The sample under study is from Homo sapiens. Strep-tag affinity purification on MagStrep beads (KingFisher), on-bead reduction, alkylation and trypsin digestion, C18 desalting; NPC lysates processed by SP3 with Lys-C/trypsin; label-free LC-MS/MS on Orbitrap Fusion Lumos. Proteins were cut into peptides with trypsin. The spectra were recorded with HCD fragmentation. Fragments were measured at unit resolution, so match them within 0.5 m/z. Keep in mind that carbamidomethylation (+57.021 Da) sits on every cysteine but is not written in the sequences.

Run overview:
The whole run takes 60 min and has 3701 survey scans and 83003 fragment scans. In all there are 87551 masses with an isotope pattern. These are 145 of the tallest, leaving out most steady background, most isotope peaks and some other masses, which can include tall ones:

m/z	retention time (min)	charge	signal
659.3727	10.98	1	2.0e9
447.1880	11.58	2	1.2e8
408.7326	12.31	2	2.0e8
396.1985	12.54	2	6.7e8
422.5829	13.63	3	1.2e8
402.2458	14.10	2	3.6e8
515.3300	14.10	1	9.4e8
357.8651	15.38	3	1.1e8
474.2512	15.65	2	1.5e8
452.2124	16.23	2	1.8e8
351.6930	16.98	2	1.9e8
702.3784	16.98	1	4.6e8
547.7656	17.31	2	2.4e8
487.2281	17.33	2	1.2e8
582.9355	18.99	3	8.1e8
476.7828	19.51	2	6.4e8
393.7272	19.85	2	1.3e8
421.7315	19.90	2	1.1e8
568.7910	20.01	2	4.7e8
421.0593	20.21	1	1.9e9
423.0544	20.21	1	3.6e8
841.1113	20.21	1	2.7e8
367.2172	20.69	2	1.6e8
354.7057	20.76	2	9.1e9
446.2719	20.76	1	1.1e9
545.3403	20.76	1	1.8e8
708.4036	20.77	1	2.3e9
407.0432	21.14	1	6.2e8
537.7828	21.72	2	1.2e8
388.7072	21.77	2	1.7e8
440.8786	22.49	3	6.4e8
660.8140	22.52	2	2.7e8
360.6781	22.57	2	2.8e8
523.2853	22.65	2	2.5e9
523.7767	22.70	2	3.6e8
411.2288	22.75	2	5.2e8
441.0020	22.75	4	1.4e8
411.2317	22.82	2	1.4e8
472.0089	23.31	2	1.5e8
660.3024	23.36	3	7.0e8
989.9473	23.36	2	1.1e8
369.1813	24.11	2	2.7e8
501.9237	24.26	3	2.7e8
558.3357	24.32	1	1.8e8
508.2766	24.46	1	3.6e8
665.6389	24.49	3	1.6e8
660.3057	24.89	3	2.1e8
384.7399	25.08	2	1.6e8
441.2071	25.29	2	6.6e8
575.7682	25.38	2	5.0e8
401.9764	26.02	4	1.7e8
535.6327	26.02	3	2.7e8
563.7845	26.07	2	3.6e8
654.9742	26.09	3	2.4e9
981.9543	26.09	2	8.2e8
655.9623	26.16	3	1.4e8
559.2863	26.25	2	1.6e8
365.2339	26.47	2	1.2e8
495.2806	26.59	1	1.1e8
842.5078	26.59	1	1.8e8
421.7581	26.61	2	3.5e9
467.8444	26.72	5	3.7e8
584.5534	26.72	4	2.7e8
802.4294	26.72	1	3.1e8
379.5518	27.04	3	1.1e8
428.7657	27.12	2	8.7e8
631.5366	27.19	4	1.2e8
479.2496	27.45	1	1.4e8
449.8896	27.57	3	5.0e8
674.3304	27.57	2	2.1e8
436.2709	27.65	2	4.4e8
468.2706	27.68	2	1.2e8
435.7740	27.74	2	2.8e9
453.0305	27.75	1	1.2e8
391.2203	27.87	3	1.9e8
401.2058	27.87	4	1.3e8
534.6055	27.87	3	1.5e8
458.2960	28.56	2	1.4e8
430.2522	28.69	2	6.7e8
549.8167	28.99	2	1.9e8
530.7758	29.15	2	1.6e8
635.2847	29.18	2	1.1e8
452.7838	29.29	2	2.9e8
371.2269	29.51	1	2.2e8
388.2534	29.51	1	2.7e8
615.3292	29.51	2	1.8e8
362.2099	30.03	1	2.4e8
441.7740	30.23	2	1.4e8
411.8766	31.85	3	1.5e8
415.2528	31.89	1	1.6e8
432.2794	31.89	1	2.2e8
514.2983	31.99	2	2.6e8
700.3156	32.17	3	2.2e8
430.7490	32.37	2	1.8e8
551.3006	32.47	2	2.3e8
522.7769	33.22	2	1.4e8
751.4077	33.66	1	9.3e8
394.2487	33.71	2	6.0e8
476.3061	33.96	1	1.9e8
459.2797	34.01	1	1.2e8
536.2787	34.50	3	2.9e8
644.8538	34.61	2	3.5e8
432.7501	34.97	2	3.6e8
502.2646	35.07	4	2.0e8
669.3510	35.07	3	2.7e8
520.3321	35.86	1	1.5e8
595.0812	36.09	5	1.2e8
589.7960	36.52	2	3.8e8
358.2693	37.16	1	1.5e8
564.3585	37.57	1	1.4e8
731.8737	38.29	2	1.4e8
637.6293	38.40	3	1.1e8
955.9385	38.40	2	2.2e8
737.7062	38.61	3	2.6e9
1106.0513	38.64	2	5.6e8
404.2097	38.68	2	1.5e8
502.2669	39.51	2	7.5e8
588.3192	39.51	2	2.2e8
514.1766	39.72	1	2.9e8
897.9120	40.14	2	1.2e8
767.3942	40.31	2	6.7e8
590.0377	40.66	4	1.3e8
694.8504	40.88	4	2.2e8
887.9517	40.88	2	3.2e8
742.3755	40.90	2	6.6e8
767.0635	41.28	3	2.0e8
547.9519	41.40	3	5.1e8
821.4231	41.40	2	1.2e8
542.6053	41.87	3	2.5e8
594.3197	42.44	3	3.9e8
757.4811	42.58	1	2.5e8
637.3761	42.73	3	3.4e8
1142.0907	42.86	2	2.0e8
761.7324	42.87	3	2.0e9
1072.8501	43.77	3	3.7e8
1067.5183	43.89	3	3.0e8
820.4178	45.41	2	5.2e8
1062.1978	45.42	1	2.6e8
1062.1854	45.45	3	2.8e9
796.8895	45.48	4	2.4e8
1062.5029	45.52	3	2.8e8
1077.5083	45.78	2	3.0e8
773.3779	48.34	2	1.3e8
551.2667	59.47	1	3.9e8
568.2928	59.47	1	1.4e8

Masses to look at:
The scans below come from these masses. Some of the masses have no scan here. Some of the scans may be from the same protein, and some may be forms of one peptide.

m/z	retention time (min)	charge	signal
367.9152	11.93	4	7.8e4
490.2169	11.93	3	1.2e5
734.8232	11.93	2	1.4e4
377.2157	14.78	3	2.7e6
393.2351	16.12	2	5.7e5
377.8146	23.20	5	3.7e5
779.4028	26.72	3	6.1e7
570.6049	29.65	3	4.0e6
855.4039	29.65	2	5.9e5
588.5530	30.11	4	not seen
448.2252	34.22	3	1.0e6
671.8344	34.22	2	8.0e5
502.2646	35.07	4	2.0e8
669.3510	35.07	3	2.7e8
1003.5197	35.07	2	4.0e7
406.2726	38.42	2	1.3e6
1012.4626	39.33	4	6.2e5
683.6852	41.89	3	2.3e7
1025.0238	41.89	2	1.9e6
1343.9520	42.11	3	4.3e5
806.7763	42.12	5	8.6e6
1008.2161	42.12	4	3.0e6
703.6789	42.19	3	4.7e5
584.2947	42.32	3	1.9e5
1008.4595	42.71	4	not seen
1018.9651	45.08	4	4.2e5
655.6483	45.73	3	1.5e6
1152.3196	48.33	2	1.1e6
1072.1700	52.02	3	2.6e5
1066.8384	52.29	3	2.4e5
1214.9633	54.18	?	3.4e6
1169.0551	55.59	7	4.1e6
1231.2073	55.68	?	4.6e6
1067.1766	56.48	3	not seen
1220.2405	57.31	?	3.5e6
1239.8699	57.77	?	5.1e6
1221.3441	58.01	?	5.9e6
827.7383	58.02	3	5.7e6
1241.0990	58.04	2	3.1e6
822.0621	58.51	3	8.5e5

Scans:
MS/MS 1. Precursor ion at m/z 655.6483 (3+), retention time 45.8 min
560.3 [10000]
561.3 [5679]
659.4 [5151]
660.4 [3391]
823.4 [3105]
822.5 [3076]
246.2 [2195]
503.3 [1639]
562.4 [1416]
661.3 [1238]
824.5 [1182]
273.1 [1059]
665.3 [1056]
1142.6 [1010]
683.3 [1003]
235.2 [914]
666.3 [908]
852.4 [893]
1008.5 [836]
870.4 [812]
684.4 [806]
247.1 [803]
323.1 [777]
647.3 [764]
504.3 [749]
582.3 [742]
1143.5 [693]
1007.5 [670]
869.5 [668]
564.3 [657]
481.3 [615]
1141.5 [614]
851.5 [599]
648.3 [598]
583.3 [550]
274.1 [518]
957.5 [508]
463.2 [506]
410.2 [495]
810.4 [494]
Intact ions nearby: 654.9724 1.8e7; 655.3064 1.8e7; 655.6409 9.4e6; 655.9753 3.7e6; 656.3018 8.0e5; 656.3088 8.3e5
Matches: none found

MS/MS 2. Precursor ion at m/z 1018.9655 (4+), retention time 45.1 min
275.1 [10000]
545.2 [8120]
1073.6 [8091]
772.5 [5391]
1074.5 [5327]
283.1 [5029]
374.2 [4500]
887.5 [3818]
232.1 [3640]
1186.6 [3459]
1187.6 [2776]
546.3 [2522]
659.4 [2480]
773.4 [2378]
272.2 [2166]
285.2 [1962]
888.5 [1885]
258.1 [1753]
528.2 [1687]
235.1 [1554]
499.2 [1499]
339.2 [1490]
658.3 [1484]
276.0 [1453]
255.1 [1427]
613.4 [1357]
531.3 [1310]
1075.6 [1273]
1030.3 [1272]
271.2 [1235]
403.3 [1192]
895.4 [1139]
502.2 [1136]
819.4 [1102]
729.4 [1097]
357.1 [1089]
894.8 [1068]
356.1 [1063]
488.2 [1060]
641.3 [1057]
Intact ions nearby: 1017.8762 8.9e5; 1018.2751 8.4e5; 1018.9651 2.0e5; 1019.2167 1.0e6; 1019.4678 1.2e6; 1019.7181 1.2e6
Matches: {"(+43.01)-ACVNGIAWAPHSSCHICTAADDHQALIWDIQQMPR": 0.40}
From: DDB1- and CUL4-associated factor 7 (DCAF7, P61962), if the peptide is right
Identified fragments: y2 at 272.2; b2 at 275.1; b3-H2O at 356.1; b3 at 374.2; y3 at 403.3; b4 at 488.2; b5-NH3 at 528.2; y4 at 531.3; b5 at 545.2; b5 13C at 546.3; b6-NH3 or y5-H2O at 641.3; b6 at 658.3; y5 at 659.4; b7 at 729.4; y6 at 772.5; y6 13C at 773.4; y7 at 887.5; y7 13C at 888.5; y8 at 1073.6; y8 13C at 1074.5; y9 at 1186.6; y9 13C at 1187.6

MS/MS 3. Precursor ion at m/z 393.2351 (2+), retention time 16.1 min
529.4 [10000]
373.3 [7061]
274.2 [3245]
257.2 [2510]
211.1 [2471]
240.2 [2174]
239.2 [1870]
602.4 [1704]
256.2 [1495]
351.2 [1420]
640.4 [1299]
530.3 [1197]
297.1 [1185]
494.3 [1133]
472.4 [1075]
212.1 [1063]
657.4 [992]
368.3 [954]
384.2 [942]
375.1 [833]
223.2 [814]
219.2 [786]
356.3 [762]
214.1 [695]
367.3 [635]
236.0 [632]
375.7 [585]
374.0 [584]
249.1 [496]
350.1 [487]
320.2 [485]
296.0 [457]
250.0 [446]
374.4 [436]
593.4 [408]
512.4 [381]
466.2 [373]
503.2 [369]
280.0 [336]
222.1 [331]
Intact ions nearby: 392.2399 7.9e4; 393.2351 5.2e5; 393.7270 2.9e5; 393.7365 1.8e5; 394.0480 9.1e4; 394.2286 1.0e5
Matches: {"QKPTGVR": 0.70, "KKEGPAR": 0.05}
From: Phosphatidylinositol 3,4,5-trisphosphate 5-phosphatase 2 (INPPL1, O15357), if the peptide is right
Identified fragments (first sequence): b2-H2O at 239.2; b2-NH3 at 240.2; y2-H2O or y5-H2O++ at 256.2; b2 at 257.2; y2 at 274.2; precursor-H2O++ at 384.2; b5-H2O at 494.3; y5 at 529.4; y5 13C at 530.3; b6-H2O at 593.4; y6-NH3 at 640.4; y6 at 657.4

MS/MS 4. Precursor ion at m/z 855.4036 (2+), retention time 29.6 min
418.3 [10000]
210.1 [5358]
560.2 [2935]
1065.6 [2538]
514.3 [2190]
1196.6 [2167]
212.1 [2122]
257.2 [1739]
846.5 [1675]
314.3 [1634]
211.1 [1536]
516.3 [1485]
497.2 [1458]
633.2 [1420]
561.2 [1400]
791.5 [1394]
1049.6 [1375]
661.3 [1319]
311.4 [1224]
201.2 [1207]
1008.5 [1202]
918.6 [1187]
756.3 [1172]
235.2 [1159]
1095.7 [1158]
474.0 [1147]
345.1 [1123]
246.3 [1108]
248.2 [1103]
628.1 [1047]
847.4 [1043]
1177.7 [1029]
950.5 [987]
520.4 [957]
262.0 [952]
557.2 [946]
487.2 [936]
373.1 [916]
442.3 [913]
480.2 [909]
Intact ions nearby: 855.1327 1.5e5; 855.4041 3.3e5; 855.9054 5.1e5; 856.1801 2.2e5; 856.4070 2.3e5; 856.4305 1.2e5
Matches: {"AGGGRDMFASVGADGSVR": 0.99}
From: DDB1- and CUL4-associated factor 7 (DCAF7, P61962)
Identified fragments: y2-NH3 at 257.2; y4 at 418.3; b6-NH3 at 497.2; b6 at 514.3; y5-NH3 or b11-H2O++ at 516.3; y7 at 661.3; y16++ at 791.5; y9 at 847.4; y10 at 918.6; b10 at 950.5; b11 at 1049.6; y11 at 1065.6; b13 at 1177.7; y12 at 1196.6

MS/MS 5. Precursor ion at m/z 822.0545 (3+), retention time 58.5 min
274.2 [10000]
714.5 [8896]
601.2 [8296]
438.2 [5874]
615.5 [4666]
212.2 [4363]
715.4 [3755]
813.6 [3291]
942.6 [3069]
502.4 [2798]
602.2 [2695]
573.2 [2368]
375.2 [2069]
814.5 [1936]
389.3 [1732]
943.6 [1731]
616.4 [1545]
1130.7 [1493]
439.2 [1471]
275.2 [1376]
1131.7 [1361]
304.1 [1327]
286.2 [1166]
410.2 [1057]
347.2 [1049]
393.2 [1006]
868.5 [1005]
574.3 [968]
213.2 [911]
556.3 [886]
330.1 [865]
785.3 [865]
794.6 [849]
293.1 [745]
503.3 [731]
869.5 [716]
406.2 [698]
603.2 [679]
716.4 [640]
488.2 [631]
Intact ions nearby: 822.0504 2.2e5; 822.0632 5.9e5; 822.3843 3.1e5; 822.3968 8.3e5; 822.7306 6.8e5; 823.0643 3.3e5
Matches: {"(-17.03)-QDPNYLATMAMDGMEVVILDVR": 0.99}
From: DDB1- and CUL4-associated factor 7 (DCAF7, P61962)
Identified fragments: y2 at 274.2; y3 at 389.3; b7++ at 393.2; a4 at 410.2; b4 at 438.2; b4 13C at 439.2; y4 at 502.4; y4 13C at 503.3; a5 at 573.2; b5 at 601.2; b5 13C at 602.2; y5 at 615.5; y5 13C at 616.4; y6 at 714.5; y6 13C at 715.4; b7 at 785.3; y7 at 813.6; y7 13C at 814.5; b8-H2O at 868.5; y8 at 942.6; y8 13C at 943.6; y10 at 1130.7

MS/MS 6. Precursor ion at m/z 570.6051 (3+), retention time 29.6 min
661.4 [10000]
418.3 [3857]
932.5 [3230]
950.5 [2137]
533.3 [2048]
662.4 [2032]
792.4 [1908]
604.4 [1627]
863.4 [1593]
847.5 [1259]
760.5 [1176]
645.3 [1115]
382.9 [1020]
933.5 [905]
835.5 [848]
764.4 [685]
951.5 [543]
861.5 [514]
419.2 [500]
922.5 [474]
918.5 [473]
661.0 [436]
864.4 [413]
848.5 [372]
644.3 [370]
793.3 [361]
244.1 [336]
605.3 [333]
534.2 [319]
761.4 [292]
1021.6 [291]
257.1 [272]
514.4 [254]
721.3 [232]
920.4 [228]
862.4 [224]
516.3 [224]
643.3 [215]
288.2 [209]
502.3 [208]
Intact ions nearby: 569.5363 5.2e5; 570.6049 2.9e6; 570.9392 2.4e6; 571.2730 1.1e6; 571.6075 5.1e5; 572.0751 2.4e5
The same neutral mass as scan 4, in a different charge state and at about the same time. The peaks in common include that scan's b6, b10, y4, y7, y9 and y10.
Matches: {"AGGGRDMFASVGADGSVR": 0.99}
From: DDB1- and CUL4-associated factor 7 (DCAF7, P61962)
Identified fragments: y4 at 418.3; y4 13C at 419.2; b6 at 514.4; y5 at 533.3; y5 13C at 534.2; y6 at 604.4; y6 13C at 605.3; y7-H2O at 643.3; y7-NH3 at 644.3; b7 at 645.3; y7 at 661.4; y7 13C at 662.4; y8 at 760.5; y8 13C at 761.4; a8 at 764.4; b8 at 792.4; b8 13C at 793.3; a9 at 835.5; y9 at 847.5; y9 13C at 848.5; b9 at 863.4; b9 13C at 864.4; y10 at 918.5; b10-H2O at 932.5; b10-H2O 13C at 933.5; b10 at 950.5; b10 13C at 951.5

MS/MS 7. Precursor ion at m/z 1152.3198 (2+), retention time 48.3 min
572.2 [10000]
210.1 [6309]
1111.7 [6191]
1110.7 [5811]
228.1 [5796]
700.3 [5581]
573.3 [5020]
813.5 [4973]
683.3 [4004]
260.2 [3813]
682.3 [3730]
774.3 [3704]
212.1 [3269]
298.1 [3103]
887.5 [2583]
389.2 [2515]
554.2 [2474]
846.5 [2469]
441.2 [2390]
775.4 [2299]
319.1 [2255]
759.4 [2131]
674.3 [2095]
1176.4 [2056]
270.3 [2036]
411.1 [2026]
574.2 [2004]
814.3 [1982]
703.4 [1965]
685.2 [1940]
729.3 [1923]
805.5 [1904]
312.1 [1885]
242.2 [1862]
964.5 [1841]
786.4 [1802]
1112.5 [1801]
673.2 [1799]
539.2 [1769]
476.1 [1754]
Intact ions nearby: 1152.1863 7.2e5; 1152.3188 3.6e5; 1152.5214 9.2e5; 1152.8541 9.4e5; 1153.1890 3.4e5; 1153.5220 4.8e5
Matches: no confident match

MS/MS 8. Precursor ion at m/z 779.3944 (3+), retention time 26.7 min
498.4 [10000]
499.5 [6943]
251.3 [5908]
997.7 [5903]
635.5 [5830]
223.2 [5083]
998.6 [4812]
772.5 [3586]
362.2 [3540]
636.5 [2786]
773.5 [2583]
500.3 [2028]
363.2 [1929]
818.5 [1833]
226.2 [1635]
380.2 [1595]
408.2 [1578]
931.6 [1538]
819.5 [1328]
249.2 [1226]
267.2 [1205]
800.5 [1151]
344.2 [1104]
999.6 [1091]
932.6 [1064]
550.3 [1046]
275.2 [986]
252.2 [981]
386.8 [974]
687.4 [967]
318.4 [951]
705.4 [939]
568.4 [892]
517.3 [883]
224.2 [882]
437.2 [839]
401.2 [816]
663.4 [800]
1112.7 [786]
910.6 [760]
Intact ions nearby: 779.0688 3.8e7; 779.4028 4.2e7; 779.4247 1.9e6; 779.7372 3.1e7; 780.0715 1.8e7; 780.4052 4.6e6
Matches: {"HLEHSTIIYEDPQ(+0.98)HHPLLR": 0.60, "HLEHSTIIYEDPQHHPLLR selected as M+1": 0.25}
From: DDB1- and CUL4-associated factor 7 (DCAF7, P61962), if the peptide is right
Identified fragments (first sequence): a2 at 223.2; b2 at 251.3; y5++ at 318.4; b3-H2O at 362.2; b3 at 380.2; y6++ at 386.8; y3 at 401.2; y4 at 498.4; b4 at 517.3; b14+++ at 568.4; y5 at 635.5; y5 13C at 636.5; b6-H2O at 687.4; b6 at 705.4; y6 at 772.5; b7-H2O at 800.5; b7 at 818.5; y15++ at 910.6; b8 at 931.6; b8 13C at 932.6; y8 at 998.6; y8 13C at 999.6

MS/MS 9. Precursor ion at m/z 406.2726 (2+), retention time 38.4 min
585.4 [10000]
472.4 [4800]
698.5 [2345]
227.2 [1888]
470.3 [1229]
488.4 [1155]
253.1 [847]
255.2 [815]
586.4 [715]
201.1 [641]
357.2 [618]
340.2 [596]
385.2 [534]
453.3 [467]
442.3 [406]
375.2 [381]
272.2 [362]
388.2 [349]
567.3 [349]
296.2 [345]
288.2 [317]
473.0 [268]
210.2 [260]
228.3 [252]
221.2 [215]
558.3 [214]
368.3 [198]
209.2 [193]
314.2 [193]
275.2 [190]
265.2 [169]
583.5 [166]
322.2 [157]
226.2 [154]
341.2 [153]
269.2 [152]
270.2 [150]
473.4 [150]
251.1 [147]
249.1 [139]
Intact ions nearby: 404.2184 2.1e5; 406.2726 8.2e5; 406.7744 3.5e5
Matches: {"LIISLPR": 0.45, "LLLSLPR": 0.45, "LLLVTPR": 0.10}
From: BTB/POZ domain-containing protein 8 (BTBD8, Q5XKL5) (or a close relative)
Identified fragments (first sequence): b2-NH3 at 210.2; b2 at 227.2; y2-NH3 at 255.2; y2 at 272.2; b3 at 340.2; y3 at 385.2; y4 at 472.4; y5-H2O at 567.3; y5 at 585.4; y5 13C at 586.4; y6 at 698.5

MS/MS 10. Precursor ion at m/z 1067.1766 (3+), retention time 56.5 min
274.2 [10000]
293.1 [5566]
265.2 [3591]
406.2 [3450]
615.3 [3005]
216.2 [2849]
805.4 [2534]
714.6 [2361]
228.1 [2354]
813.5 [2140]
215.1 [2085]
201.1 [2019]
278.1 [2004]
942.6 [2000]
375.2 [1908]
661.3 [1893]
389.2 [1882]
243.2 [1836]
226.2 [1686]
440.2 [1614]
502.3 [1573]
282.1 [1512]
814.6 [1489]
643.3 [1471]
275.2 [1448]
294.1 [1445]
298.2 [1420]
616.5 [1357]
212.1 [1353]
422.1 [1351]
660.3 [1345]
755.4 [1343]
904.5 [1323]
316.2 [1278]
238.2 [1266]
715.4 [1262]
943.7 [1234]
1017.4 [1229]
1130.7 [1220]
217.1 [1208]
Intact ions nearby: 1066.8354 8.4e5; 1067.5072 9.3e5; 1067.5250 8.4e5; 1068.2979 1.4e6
Matches: {"LCWNKQDPNYLATMAM(+15.99)DGMEVVILDVR selected as M+1": 0.45, "LCWNKQDPNYLATM(+15.99)AMDGMEVVILDVR selected as M+1": 0.35}
From: DDB1- and CUL4-associated factor 7 (DCAF7, P61962), if the peptide is right
Identified fragments (first sequence): y2 at 274.2; y3 at 389.2; y4 at 502.3; y5 at 615.3; y5 13C at 616.5; b10++ at 660.3; y6 at 714.6; y6 13C at 715.4; y7 at 813.5; y8 at 942.6; y8 13C at 943.7; y10 at 1130.7

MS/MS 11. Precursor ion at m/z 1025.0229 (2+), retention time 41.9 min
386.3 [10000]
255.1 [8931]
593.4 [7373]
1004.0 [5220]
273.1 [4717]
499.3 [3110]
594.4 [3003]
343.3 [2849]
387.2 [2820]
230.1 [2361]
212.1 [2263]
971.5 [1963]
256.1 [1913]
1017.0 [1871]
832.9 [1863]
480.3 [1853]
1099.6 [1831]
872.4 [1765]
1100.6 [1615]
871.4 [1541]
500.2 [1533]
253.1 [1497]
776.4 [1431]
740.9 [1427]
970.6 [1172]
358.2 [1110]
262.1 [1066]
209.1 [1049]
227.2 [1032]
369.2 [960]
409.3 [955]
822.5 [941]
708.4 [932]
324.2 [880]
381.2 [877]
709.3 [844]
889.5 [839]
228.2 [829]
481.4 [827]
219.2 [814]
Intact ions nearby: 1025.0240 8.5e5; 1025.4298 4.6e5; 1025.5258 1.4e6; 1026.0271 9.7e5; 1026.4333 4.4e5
Matches: {"(+43.01)-TQLIAHDKEVYDIAFSR": 0.90}
From: DDB1- and CUL4-associated factor 7 (DCAF7, P61962)
Identified fragments: b2-H2O at 255.1; y2 at 262.1; b2 at 273.1; a3 at 358.2; b3-NH3 at 369.2; b3 at 386.3; b3 13C at 387.2; y3 at 409.3; y4 at 480.3; b4 at 499.3; y5 at 593.4; y5 13C at 594.4; y6 at 708.4; b7 at 822.5; y14++ at 832.9; y7 at 871.4; y15++ at 889.5; y8 at 970.6; y9 at 1099.6; y9 13C at 1100.6

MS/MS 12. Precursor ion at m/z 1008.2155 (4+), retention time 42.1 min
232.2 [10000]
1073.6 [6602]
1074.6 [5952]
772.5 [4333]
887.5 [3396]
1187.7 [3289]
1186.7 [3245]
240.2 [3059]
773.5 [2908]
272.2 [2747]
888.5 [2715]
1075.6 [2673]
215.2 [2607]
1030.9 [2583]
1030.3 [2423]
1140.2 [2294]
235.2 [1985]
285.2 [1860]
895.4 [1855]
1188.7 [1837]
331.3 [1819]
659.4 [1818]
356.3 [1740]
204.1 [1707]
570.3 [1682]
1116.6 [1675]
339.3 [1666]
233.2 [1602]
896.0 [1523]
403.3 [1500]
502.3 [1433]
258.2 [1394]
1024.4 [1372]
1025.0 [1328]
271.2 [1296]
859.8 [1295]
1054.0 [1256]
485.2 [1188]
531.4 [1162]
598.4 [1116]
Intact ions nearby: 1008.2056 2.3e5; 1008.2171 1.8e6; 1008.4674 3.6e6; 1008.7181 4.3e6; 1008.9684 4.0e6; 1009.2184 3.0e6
Matches: {"ACVNGIAWAPHSSCHICTAADDHQALIWDIQQMPR": 0.90}
From: DDB1- and CUL4-associated factor 7 (DCAF7, P61962)
Identified fragments: a2 at 204.1; b2 at 232.2; y2 at 272.2; b3 at 331.3; y3 at 403.3; b5-NH3 at 485.2; b5 at 502.3; y4 at 531.4; b6-NH3 at 598.4; y5 at 659.4; y6 at 772.5; y7 at 887.5; y26+++ at 1030.3; y8 at 1073.6; y9 at 1186.7

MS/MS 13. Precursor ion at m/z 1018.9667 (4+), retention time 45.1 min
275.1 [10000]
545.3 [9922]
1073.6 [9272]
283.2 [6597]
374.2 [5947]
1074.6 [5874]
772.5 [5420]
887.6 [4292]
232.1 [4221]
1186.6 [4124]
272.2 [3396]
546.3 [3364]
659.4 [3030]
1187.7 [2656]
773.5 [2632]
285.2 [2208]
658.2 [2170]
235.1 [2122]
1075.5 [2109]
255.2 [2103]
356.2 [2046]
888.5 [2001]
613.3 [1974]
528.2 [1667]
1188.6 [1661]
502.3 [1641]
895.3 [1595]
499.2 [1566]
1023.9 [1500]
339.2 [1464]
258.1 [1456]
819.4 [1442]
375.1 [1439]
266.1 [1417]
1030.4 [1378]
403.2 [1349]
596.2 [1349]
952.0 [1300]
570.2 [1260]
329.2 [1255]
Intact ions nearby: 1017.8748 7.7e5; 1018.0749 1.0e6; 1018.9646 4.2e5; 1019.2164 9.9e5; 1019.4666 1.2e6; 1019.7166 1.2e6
Matches: {"(+43.01)-ACVNGIAWAPHSSCHICTAADDHQALIWDIQQMPR": 0.40}
From: DDB1- and CUL4-associated factor 7 (DCAF7, P61962), if the peptide is right
Identified fragments: y2-NH3 at 255.2; y2 at 272.2; b2 at 275.1; b3-H2O at 356.2; b3 at 374.2; b3 13C at 375.1; y3 at 403.2; b5-NH3 at 528.2; b5 at 545.3; b5 13C at 546.3; b6 at 658.2; y5 at 659.4; y6 at 772.5; y6 13C at 773.5; y7 at 887.6; y7 13C at 888.5; y24+++ at 952.0; y8 at 1073.6; y8 13C at 1074.6; y9 at 1186.6; y9 13C at 1187.7

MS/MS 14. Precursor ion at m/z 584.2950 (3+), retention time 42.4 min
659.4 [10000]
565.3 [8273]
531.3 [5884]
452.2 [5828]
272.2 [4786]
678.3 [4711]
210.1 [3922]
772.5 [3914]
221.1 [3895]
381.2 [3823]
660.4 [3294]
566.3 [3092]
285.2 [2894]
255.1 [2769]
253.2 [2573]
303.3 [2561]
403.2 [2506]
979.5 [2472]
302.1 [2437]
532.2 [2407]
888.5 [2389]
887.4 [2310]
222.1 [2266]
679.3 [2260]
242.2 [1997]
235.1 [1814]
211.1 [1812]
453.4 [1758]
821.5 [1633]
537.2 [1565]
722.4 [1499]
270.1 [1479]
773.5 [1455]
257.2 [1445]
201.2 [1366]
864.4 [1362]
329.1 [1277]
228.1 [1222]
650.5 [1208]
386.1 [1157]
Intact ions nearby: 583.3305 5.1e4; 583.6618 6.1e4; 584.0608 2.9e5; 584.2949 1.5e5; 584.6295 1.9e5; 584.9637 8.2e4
Compared with scan 12, this peptide measures about 2278.97 Da lighter. The peaks in common include scan 12's y2, y3, y4, y5, y6 and y7.
Matches: {"DHQALIWDIQQMPR": 0.99}
From: DDB1- and CUL4-associated factor 7 (DCAF7, P61962)
Identified fragments: b2-H2O at 235.1; b2 at 253.2; y2-NH3 at 255.1; y2 at 272.2; b3 at 381.2; y3 at 403.2; b4 at 452.2; b4 13C at 453.4; y4 at 531.3; y4 13C at 532.2; y8++ or a5 at 537.2; b5 at 565.3; b5 13C at 566.3; y10++ at 650.5; y5 at 659.4; y5 13C at 660.4; b6 at 678.3; b6 13C at 679.3; y6 at 772.5; y6 13C at 773.5; b7 at 864.4; y7 at 887.4; b8 at 979.5

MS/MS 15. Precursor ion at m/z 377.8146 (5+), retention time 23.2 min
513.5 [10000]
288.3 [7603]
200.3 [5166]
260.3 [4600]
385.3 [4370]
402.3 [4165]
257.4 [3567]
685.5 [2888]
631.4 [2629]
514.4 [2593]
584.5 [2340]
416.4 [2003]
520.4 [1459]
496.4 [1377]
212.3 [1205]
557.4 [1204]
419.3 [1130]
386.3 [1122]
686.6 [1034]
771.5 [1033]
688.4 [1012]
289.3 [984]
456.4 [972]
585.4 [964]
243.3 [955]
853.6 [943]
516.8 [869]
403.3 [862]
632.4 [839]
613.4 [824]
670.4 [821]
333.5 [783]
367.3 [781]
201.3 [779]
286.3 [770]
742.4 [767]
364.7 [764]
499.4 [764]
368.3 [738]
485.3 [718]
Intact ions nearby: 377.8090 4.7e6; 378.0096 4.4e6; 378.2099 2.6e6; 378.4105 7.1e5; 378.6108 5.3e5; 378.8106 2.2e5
Matches: {"AQVKSGSLPVGTFVQTHK selected as M+1": 0.50, "(+43.01)-ATVSEQLSQDLLRLLR": 0.10}
Identified fragments (first sequence): b2 at 200.3; y4++ at 257.4; b6++ at 286.3; y3-H2O at 367.3; y3 at 385.3; y3 13C at 386.3; b5-H2O or y4-NH3 at 496.4; y4 at 513.5; y10++ at 557.4; y6-NH3 at 742.4; b8 at 771.5

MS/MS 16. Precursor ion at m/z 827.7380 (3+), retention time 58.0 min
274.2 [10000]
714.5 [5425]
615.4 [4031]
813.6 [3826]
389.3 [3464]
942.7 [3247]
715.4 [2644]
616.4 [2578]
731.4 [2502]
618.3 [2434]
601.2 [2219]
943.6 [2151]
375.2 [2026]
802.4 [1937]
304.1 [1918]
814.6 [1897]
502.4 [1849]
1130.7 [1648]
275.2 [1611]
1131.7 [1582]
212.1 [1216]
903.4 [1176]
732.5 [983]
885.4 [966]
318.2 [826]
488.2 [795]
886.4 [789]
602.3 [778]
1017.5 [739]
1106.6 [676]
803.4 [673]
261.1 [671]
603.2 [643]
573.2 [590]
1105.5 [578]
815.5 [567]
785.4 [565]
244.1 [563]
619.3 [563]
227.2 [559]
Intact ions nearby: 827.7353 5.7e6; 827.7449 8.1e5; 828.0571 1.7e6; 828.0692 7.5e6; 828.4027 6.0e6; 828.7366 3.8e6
Against scan 5, this peptide measures about 17.05 Da heavier. Recurring here: that scan's y2, y3, y4, y5, y6, y7, y8 and y10. Shifted by that mass: that scan's b5 to 618.3, b7 to 802.4.
Matches: {"QDPNYLATMAMDGMEVVILDVR": 0.90}
From: DDB1- and CUL4-associated factor 7 (DCAF7, P61962)
Identified fragments: b2-NH3 at 227.2; b2 at 244.1; y2 at 274.2; y3 at 389.3; y4 at 502.4; b5-NH3 at 601.2; b5-NH3 13C at 602.3; y5 at 615.4; b5 at 618.3; b5 13C at 619.3; y6 at 714.5; y6 13C at 715.4; b6 at 731.4; b6 13C at 732.5; b7-NH3 at 785.4; b7 at 802.4; b7 13C at 803.4; y7 at 813.6; y7 13C at 814.6; b8-H2O at 885.4; b8 at 903.4; y8 at 942.7; y8 13C at 943.6; b9-NH3 at 1017.5; b10 at 1105.5; y10 at 1130.7

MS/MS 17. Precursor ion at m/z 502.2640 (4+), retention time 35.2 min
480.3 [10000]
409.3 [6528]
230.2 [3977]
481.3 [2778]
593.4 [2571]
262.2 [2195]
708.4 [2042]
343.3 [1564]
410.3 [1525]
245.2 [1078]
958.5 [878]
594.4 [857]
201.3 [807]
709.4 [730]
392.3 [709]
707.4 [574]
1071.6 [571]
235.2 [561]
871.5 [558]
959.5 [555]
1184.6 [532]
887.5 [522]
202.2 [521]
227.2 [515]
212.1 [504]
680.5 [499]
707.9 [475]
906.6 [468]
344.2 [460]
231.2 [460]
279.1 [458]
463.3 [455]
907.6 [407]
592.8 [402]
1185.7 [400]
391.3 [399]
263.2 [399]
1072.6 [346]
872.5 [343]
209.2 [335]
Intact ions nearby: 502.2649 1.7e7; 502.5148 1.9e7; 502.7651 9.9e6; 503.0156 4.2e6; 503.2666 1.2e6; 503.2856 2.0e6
Relative to scan 11, this peptide measures about 43.00 Da lighter. Recurring here: that scan's y2, y3, y4, y5, y6 and y7. Shifted by that mass: that scan's b2 to 230.2, b3 to 343.3.
Matches: {"TQLIAHDKEVYDIAFSR": 0.99}
From: DDB1- and CUL4-associated factor 7 (DCAF7, P61962)
Identified fragments: b2-H2O at 212.1; b2 at 230.2; y2-NH3 at 245.2; y2 at 262.2; b3 at 343.3; y3-H2O at 391.3; y3-NH3 at 392.3; y3 at 409.3; y3 13C at 410.3; y4-NH3 at 463.3; y4 at 480.3; y4 13C at 481.3; y5 at 593.4; y5 13C at 594.4; b12++ at 707.4; y6 at 708.4; y6 13C at 709.4; y7 at 871.5; y7 13C at 872.5

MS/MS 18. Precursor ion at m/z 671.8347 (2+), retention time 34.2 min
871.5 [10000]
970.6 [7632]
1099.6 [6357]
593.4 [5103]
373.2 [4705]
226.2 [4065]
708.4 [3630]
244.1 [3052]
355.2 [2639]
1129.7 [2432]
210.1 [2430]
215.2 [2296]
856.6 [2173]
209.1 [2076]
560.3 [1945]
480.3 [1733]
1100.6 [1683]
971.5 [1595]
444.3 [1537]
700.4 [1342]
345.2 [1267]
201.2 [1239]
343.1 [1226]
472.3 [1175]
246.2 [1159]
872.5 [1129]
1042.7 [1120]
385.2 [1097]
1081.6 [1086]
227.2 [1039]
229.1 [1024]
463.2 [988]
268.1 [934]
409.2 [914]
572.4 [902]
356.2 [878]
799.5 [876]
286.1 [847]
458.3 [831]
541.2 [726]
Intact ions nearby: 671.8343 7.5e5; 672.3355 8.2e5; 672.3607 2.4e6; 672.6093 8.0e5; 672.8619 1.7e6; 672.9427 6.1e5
Compared with scan 17, the neutral mass is about 663.37 Da lighter. Recurring here: scan 17's y3, y4, y5, y6 and y7.
Matches: {"DKEVYDIAFSR": 0.99}
From: DDB1- and CUL4-associated factor 7 (DCAF7, P61962)
Identified fragments: b2-H2O at 226.2; b2 at 244.1; a3 at 345.2; b3-H2O at 355.2; b3 at 373.2; y3 at 409.2; a4 at 444.3; y4-NH3 at 463.2; b4 at 472.3; y4 at 480.3; y5 at 593.4; y6 at 708.4; y7 at 871.5; y7 13C at 872.5; y8 at 970.6; y8 13C at 971.5; b9 at 1081.6; y9 at 1099.6; y9 13C at 1100.6

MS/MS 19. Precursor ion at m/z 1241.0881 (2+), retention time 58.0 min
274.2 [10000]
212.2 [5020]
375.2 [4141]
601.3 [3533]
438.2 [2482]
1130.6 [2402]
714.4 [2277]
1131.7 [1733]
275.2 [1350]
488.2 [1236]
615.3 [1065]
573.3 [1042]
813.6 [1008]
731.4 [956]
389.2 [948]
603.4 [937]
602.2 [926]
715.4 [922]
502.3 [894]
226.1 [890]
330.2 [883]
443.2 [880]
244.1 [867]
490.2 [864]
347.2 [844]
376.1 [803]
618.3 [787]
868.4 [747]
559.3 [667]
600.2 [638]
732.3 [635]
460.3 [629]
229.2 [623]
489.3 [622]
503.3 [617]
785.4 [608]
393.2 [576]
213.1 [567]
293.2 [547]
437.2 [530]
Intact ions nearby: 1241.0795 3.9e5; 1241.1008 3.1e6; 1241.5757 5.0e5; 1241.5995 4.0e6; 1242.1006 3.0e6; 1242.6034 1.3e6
The same neutral mass as scan 16, at another charge and at about the same time. The peaks in common include that scan's b5, b6, y2, y3, y4, y5, y7 and y10.
Matches: {"QDPNYLATMAMDGMEVVILDVR": 0.90}
From: DDB1- and CUL4-associated factor 7 (DCAF7, P61962)
Identified fragments: b2-H2O at 226.1; b2 at 244.1; y2 at 274.2; y3 at 389.2; b4-H2O at 437.2; b4-NH3 at 438.2; y4 at 502.3; b5-H2O at 600.2; b5-NH3 at 601.3; b5-NH3 13C at 602.2; y5 at 615.3; b5 at 618.3; b6-NH3 at 714.4; b6-NH3 13C at 715.4; b6 at 731.4; b7-NH3 at 785.4; y7 at 813.6; y10 at 1130.6; y10 13C at 1131.7

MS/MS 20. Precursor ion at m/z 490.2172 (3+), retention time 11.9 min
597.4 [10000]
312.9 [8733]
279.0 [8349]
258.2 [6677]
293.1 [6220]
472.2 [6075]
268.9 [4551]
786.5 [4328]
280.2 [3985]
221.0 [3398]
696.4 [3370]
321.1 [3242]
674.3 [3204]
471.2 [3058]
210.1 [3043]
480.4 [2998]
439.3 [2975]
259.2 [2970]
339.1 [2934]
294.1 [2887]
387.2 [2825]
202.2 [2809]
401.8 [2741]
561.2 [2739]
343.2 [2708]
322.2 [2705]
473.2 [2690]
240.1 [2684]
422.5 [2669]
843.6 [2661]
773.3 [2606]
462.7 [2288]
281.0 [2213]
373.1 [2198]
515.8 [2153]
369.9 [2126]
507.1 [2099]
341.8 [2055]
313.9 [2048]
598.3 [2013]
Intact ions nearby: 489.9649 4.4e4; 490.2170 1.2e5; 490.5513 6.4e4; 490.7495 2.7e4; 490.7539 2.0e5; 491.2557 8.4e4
Matches: {"SNHHCHVSAYEK": 0.99}
From: Sentrin-specific protease 1 (SENP1, Q9P0U3)
Identified fragments: b2 at 202.2; b3 at 339.1; b6++ at 387.2; y3 at 439.3; b8-H2O++ at 471.2; b8++ at 480.4; b9++ at 515.8; y5 at 597.4; y5 13C at 598.3; y6 at 696.4; b6 at 773.3

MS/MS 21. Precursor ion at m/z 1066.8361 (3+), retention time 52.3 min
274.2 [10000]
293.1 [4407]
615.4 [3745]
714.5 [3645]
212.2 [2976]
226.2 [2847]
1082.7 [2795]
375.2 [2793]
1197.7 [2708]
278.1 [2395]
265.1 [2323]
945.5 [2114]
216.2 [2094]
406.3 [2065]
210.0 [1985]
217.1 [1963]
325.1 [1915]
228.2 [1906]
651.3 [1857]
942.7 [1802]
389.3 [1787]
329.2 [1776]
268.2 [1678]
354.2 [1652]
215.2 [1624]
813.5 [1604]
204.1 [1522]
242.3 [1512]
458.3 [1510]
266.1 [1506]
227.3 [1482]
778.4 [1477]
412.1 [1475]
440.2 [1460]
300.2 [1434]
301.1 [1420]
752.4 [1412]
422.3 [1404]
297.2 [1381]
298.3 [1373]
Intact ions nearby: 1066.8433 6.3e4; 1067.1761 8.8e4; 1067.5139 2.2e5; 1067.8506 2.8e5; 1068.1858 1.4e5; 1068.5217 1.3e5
Matches: {"LCWNKQDPNYLATMAM(+15.99)DGMEVVILDVR": 0.40, "LCWNKQDPNYLATMAMDGM(+15.99)EVVILDVR": 0.25, "LCWNKQDPNYLATM(+15.99)AMDGMEVVILDVR": 0.25}
From: DDB1- and CUL4-associated factor 7 (DCAF7, P61962)
Identified fragments (first sequence): b2 or y2 at 274.2; y3 at 389.3; y5 at 615.4; y6 at 714.5; b12++ at 752.4; y7 at 813.5; y8 at 942.7; b7 at 945.5

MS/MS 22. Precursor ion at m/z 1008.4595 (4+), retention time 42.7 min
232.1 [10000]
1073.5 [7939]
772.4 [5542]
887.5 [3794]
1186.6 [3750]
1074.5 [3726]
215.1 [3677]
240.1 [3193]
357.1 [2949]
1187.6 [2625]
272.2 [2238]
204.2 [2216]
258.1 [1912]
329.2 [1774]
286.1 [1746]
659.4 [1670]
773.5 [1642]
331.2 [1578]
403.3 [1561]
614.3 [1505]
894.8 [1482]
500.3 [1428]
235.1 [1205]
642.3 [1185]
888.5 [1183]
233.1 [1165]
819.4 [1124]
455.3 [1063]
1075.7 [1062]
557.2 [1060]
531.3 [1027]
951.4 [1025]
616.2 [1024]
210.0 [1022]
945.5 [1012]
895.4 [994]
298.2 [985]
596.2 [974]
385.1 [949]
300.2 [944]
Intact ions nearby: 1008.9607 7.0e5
Against scan 12, the neutral mass is about 0.98 Da heavier. The peaks in common include scan 12's y2, y3, y4, y5, y6, y7, y8 and y9.
Matches: {"ACVN(+0.98)GIAWAPHSSCHICTAADDHQALIWDIQQMPR": 0.70}
From: DDB1- and CUL4-associated factor 7 (DCAF7, P61962), if the peptide is right
Identified fragments: a2 at 204.2; b2 at 232.1; y2 at 272.2; b3 at 331.2; y3 at 403.3; y4 at 531.3; b6 at 616.2; y5 at 659.4; y6 at 772.4; y6 13C at 773.5; y7 at 887.5; y7 13C at 888.5; y8 at 1073.5; y8 13C at 1074.5; y9 at 1186.6; y9 13C at 1187.6

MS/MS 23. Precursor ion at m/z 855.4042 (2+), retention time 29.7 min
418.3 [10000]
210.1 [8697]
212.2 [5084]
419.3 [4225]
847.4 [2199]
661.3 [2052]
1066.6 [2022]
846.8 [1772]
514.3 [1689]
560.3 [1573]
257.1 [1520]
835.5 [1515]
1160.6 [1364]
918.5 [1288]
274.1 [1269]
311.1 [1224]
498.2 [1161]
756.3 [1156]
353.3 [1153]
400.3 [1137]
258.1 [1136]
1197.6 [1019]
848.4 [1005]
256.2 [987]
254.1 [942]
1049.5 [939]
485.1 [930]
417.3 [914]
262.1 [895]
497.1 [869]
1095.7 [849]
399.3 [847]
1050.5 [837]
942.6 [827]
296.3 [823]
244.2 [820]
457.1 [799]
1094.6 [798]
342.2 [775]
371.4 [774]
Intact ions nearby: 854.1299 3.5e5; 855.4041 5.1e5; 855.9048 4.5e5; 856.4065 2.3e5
Same neutral mass as scan 6, in a different charge state and at about the same time. Recurring here: scan 6's b6, y4, y7, y9 and y10.
Matches: {"AGGGRDMFASVGADGSVR": 0.90}
From: DDB1- and CUL4-associated factor 7 (DCAF7, P61962)
Identified fragments: y2-H2O at 256.2; y2-NH3 at 257.1; y2 at 274.1; a5 at 371.4; b5 at 399.3; y4-H2O at 400.3; y4 at 418.3; b6-NH3 at 497.1; b6 at 514.3; y7 at 661.3; y9 at 847.4; y9 13C at 848.4; y10 at 918.5; b11 at 1049.5; b13-NH3 at 1160.6

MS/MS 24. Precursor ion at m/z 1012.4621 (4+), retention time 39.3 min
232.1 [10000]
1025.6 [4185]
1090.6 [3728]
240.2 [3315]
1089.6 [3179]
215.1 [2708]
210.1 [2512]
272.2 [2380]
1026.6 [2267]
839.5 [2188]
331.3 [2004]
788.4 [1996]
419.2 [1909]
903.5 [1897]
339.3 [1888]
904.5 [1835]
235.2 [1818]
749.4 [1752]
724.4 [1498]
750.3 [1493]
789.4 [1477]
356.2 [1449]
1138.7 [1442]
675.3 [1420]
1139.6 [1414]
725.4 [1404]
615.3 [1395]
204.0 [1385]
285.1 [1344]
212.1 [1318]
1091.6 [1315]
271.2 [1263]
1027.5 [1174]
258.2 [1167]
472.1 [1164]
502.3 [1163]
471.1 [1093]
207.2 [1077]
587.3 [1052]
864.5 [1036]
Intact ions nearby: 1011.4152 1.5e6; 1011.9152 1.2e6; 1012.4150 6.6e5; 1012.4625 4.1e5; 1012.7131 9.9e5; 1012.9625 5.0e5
Matches: {"ACVNGIAWAPHSSCHICTAADDHQALIWDIQQM(+15.99)PR selected as M+1": 0.80}
From: DDB1- and CUL4-associated factor 7 (DCAF7, P61962), if the peptide is right
Identified fragments: a2 at 204.0; y3++ at 210.1; b2 at 232.1; y2 at 272.2; b3 at 331.3; y3 at 419.2; b5 at 502.3; a6 at 587.3; b6 at 615.3; y5 at 675.3; y6 at 788.4; y7 at 903.5; y8 at 1089.6

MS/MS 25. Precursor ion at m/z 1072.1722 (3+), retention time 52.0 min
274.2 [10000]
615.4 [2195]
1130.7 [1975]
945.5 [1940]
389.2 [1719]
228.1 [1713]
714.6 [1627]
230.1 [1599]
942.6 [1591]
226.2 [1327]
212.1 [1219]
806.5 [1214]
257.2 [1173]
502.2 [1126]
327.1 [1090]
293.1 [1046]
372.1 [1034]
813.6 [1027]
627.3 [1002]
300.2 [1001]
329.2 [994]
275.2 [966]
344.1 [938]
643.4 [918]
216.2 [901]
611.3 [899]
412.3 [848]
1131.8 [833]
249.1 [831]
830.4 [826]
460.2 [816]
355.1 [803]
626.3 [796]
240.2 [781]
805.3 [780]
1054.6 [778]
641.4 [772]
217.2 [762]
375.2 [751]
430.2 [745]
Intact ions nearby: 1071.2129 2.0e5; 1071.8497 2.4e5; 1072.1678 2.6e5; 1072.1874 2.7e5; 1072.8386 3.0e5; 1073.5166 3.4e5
Against scan 16, the neutral mass is about 733.30 Da heavier. Shared peaks include scan 16's y3, y4, y5, y6, y7, y8 and y10.
Matches: {"LCWNKQDPNYLATM(+15.99)AM(+15.99)DGMEVVILDVR": 0.85}
From: DDB1- and CUL4-associated factor 7 (DCAF7, P61962)
Identified fragments: y2-NH3 at 257.2; y2 or b2 at 274.2; y3 at 389.2; b3 at 460.2; y4 at 502.2; y5 at 615.4; y6 at 714.6; y7 at 813.6; b6 at 830.4; y8 at 942.6; b7 at 945.5; y10 at 1130.7; y10 13C at 1131.8

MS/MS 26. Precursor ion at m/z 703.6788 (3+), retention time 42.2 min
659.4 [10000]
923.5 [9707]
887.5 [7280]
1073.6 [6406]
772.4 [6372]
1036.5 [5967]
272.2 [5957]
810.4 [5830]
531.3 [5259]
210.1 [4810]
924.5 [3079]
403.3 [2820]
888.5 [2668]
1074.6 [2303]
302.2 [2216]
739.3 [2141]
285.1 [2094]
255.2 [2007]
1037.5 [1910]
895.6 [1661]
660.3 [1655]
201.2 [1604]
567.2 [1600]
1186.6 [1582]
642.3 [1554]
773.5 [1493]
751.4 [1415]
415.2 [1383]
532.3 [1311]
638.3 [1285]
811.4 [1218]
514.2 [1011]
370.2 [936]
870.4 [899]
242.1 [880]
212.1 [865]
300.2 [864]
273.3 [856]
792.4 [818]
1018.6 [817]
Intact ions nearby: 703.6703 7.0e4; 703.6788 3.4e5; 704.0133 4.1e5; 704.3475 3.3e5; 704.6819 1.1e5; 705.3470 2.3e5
Relative to scan 14, this peptide measures about 358.15 Da heavier. Shared peaks include that scan's y2, y3, y4, y5, y6 and y7. Shifted by that mass: scan 14's b3 to 739.3 (b7 here), b4 to 810.4 (b8 here), b5 to 923.5 (b9 here), b6 to 1036.5 (b10 here).
Matches: {"TAADDHQALIWDIQQMPR": 0.99}
From: DDB1- and CUL4-associated factor 7 (DCAF7, P61962)
Identified fragments: y2-NH3 at 255.2; y2 at 272.2; b7++ at 370.2; y3 at 403.3; y4-NH3 at 514.2; y4 at 531.3; y4 13C at 532.3; y5-NH3 at 642.3; y5 at 659.4; y5 13C at 660.3; b7 at 739.3; y6 at 772.4; y6 13C at 773.5; b8-H2O at 792.4; b8 at 810.4; b8 13C at 811.4; y7-NH3 at 870.4; y7 at 887.5; y7 13C at 888.5; b9 at 923.5; b9 13C at 924.5; b10-H2O at 1018.6; b10 at 1036.5; b10 13C at 1037.5; y8 at 1073.6; y8 13C at 1074.6; y9 at 1186.6

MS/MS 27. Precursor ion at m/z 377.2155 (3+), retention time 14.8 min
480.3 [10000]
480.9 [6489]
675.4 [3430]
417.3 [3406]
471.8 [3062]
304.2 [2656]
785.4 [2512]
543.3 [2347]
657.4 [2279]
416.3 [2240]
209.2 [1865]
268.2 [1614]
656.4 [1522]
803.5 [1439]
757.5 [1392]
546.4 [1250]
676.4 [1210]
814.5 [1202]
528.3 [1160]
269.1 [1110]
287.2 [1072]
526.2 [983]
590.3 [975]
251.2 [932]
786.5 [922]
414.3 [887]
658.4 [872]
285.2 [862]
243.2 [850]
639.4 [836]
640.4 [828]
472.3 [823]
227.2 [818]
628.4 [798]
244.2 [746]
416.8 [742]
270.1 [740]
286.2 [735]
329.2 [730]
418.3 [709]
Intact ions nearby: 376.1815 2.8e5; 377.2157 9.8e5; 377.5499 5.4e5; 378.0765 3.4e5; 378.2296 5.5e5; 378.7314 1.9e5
Matches: {"SRDIDALLAR": 0.60, "LGVWSDILAR": 0.15, "EREGALVSLR": 0.05}
From: Guanine nucleotide-binding protein subunit alpha-12 (GNA12, Q03113), if the peptide is right
Identified fragments (first sequence): y4 or b4 at 471.8

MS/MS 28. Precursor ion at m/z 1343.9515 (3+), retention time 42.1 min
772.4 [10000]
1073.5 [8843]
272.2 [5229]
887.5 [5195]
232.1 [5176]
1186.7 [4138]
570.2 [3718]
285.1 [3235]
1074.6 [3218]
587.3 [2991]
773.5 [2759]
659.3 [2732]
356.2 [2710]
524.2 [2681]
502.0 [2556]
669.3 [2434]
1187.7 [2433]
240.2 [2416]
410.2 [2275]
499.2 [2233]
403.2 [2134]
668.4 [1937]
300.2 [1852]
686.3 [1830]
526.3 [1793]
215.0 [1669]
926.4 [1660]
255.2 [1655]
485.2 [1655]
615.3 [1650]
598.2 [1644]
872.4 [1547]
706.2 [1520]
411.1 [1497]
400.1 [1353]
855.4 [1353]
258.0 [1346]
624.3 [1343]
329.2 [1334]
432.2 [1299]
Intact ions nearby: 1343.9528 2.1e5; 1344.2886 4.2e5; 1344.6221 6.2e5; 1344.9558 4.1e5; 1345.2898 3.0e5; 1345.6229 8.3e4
The same neutral mass as scan 12, at another charge and at about the same time. Shared peaks include that scan's b2, y2, y3, y5, y6, y7, y8 and y9.
Matches: {"ACVNGIAWAPHSSCHICTAADDHQALIWDIQQMPR": 0.90}
From: DDB1- and CUL4-associated factor 7 (DCAF7, P61962)
Identified fragments: b2 at 232.1; y2-NH3 at 255.2; y2 at 272.2; y3 at 403.2; b5-NH3 at 485.2; a6 at 587.3; b6-NH3 at 598.2; b6 at 615.3; y5 at 659.3; b7-H2O at 668.4; b7-NH3 at 669.3; b7 at 686.3; y6 at 772.4; y6 13C at 773.5; b8-NH3 at 855.4; b8 at 872.4; y7 at 887.5; b9-NH3 at 926.4; y8 at 1073.5; y8 13C at 1074.6; y9 at 1186.7; y9 13C at 1187.7

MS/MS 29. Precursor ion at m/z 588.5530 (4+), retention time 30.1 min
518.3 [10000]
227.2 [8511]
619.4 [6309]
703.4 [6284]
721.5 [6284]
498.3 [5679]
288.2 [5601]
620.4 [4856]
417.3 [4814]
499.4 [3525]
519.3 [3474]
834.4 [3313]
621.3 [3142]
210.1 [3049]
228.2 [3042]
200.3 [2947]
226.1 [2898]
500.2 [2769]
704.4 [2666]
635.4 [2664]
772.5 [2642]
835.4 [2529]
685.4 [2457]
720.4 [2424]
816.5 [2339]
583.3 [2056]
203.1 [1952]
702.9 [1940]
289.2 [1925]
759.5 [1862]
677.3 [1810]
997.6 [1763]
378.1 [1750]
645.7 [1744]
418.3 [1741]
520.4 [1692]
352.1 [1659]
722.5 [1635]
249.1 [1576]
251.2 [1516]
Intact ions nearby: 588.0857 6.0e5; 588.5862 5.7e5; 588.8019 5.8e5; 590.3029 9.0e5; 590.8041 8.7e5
Matches: {"HLEH(+15.99)STIIYEDPQHHPLLR": 0.45, "H(+15.99)LEHSTIIYEDPQHHPLLR": 0.20}
From: DDB1- and CUL4-associated factor 7 (DCAF7, P61962), if the peptide is right
Identified fragments (first sequence): b2 at 251.2; y2 at 288.2; y4 at 498.3; y5 at 635.4; y11++ at 702.9; y12++ at 759.5; y6 at 772.5; b7 at 834.4; y8 at 997.6

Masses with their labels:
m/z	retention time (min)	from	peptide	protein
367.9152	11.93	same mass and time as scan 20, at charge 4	SNHHCHVSAYEK	SENP1
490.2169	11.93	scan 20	SNHHCHVSAYEK	SENP1
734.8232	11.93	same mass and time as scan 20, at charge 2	SNHHCHVSAYEK	SENP1
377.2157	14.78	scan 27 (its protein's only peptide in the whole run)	SRDIDALLAR (uncertain)	GNA12, if the peptide is right (rests on one peptide)
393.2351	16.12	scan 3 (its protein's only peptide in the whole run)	QKPTGVR (uncertain)	INPPL1, if the peptide is right (rests on one peptide)
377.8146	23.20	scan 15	AQVKSGSLPVGTFVQTHK selected as M+1 (only a guess)	-
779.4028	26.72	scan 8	HLEHSTIIYEDPQ(+0.98)HHPLLR (uncertain)	DCAF7, if the peptide is right
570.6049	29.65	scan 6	AGGGRDMFASVGADGSVR	DCAF7
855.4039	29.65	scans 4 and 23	AGGGRDMFASVGADGSVR	DCAF7
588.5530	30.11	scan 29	HLEH(+15.99)STIIYEDPQHHPLLR (only a guess)	DCAF7, if the peptide is right
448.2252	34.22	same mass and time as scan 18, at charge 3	DKEVYDIAFSR	DCAF7
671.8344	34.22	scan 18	DKEVYDIAFSR	DCAF7
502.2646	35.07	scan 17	TQLIAHDKEVYDIAFSR	DCAF7
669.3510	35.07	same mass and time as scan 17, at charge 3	TQLIAHDKEVYDIAFSR	DCAF7
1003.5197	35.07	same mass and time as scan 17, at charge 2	TQLIAHDKEVYDIAFSR	DCAF7
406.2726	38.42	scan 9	LIISLPR (I or L uncertain)	BTBD8 (or a close relative)
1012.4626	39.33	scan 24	ACVNGIAWAPHSSCHICTAADDHQALIWDIQQM(+15.99)PR selected as M+1 (uncertain)	DCAF7, if the peptide is right
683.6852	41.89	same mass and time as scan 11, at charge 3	(+43.01)-TQLIAHDKEVYDIAFSR	DCAF7
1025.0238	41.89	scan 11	(+43.01)-TQLIAHDKEVYDIAFSR	DCAF7
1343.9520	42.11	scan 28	ACVNGIAWAPHSSCHICTAADDHQALIWDIQQMPR	DCAF7
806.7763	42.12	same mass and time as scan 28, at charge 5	ACVNGIAWAPHSSCHICTAADDHQALIWDIQQMPR	DCAF7
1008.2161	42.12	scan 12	ACVNGIAWAPHSSCHICTAADDHQALIWDIQQMPR	DCAF7
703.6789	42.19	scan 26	TAADDHQALIWDIQQMPR	DCAF7
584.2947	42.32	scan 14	DHQALIWDIQQMPR	DCAF7
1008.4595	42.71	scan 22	ACVN(+0.98)GIAWAPHSSCHICTAADDHQALIWDIQQMPR (uncertain)	DCAF7, if the peptide is right
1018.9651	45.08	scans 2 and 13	(+43.01)-ACVNGIAWAPHSSCHICTAADDHQALIWDIQQMPR (only a guess)	DCAF7, if the peptide is right
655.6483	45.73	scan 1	unlabelled	-
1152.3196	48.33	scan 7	unlabelled	-
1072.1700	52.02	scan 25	LCWNKQDPNYLATM(+15.99)AM(+15.99)DGMEVVILDVR	DCAF7
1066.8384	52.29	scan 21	LCWNKQDPNYLATMAM(+15.99)DGMEVVILDVR (site uncertain)	DCAF7
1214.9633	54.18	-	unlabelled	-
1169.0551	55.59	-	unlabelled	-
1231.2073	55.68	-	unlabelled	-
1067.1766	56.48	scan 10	LCWNKQDPNYLATMAM(+15.99)DGMEVVILDVR selected as M+1 (only a guess)	DCAF7, if the peptide is right
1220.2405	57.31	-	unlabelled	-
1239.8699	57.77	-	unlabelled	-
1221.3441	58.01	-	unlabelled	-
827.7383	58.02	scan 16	QDPNYLATMAMDGMEVVILDVR	DCAF7
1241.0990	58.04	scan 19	QDPNYLATMAMDGMEVVILDVR	DCAF7
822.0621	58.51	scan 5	(-17.03)-QDPNYLATMAMDGMEVVILDVR	DCAF7

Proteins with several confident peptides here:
- Scans 4, 5, 6, 11, 12, 14, 16, 17, 18, 19, 21, 23, 25, 26 and 28: 8 peptides of DDB1- and CUL4-associated factor 7 (DCAF7, P61962). These scans cover residues 168-202, 227-253 and 267-301 of its 342 residues. Scans 2, 8, 10, 13, 22, 24 and 29 may belong here too.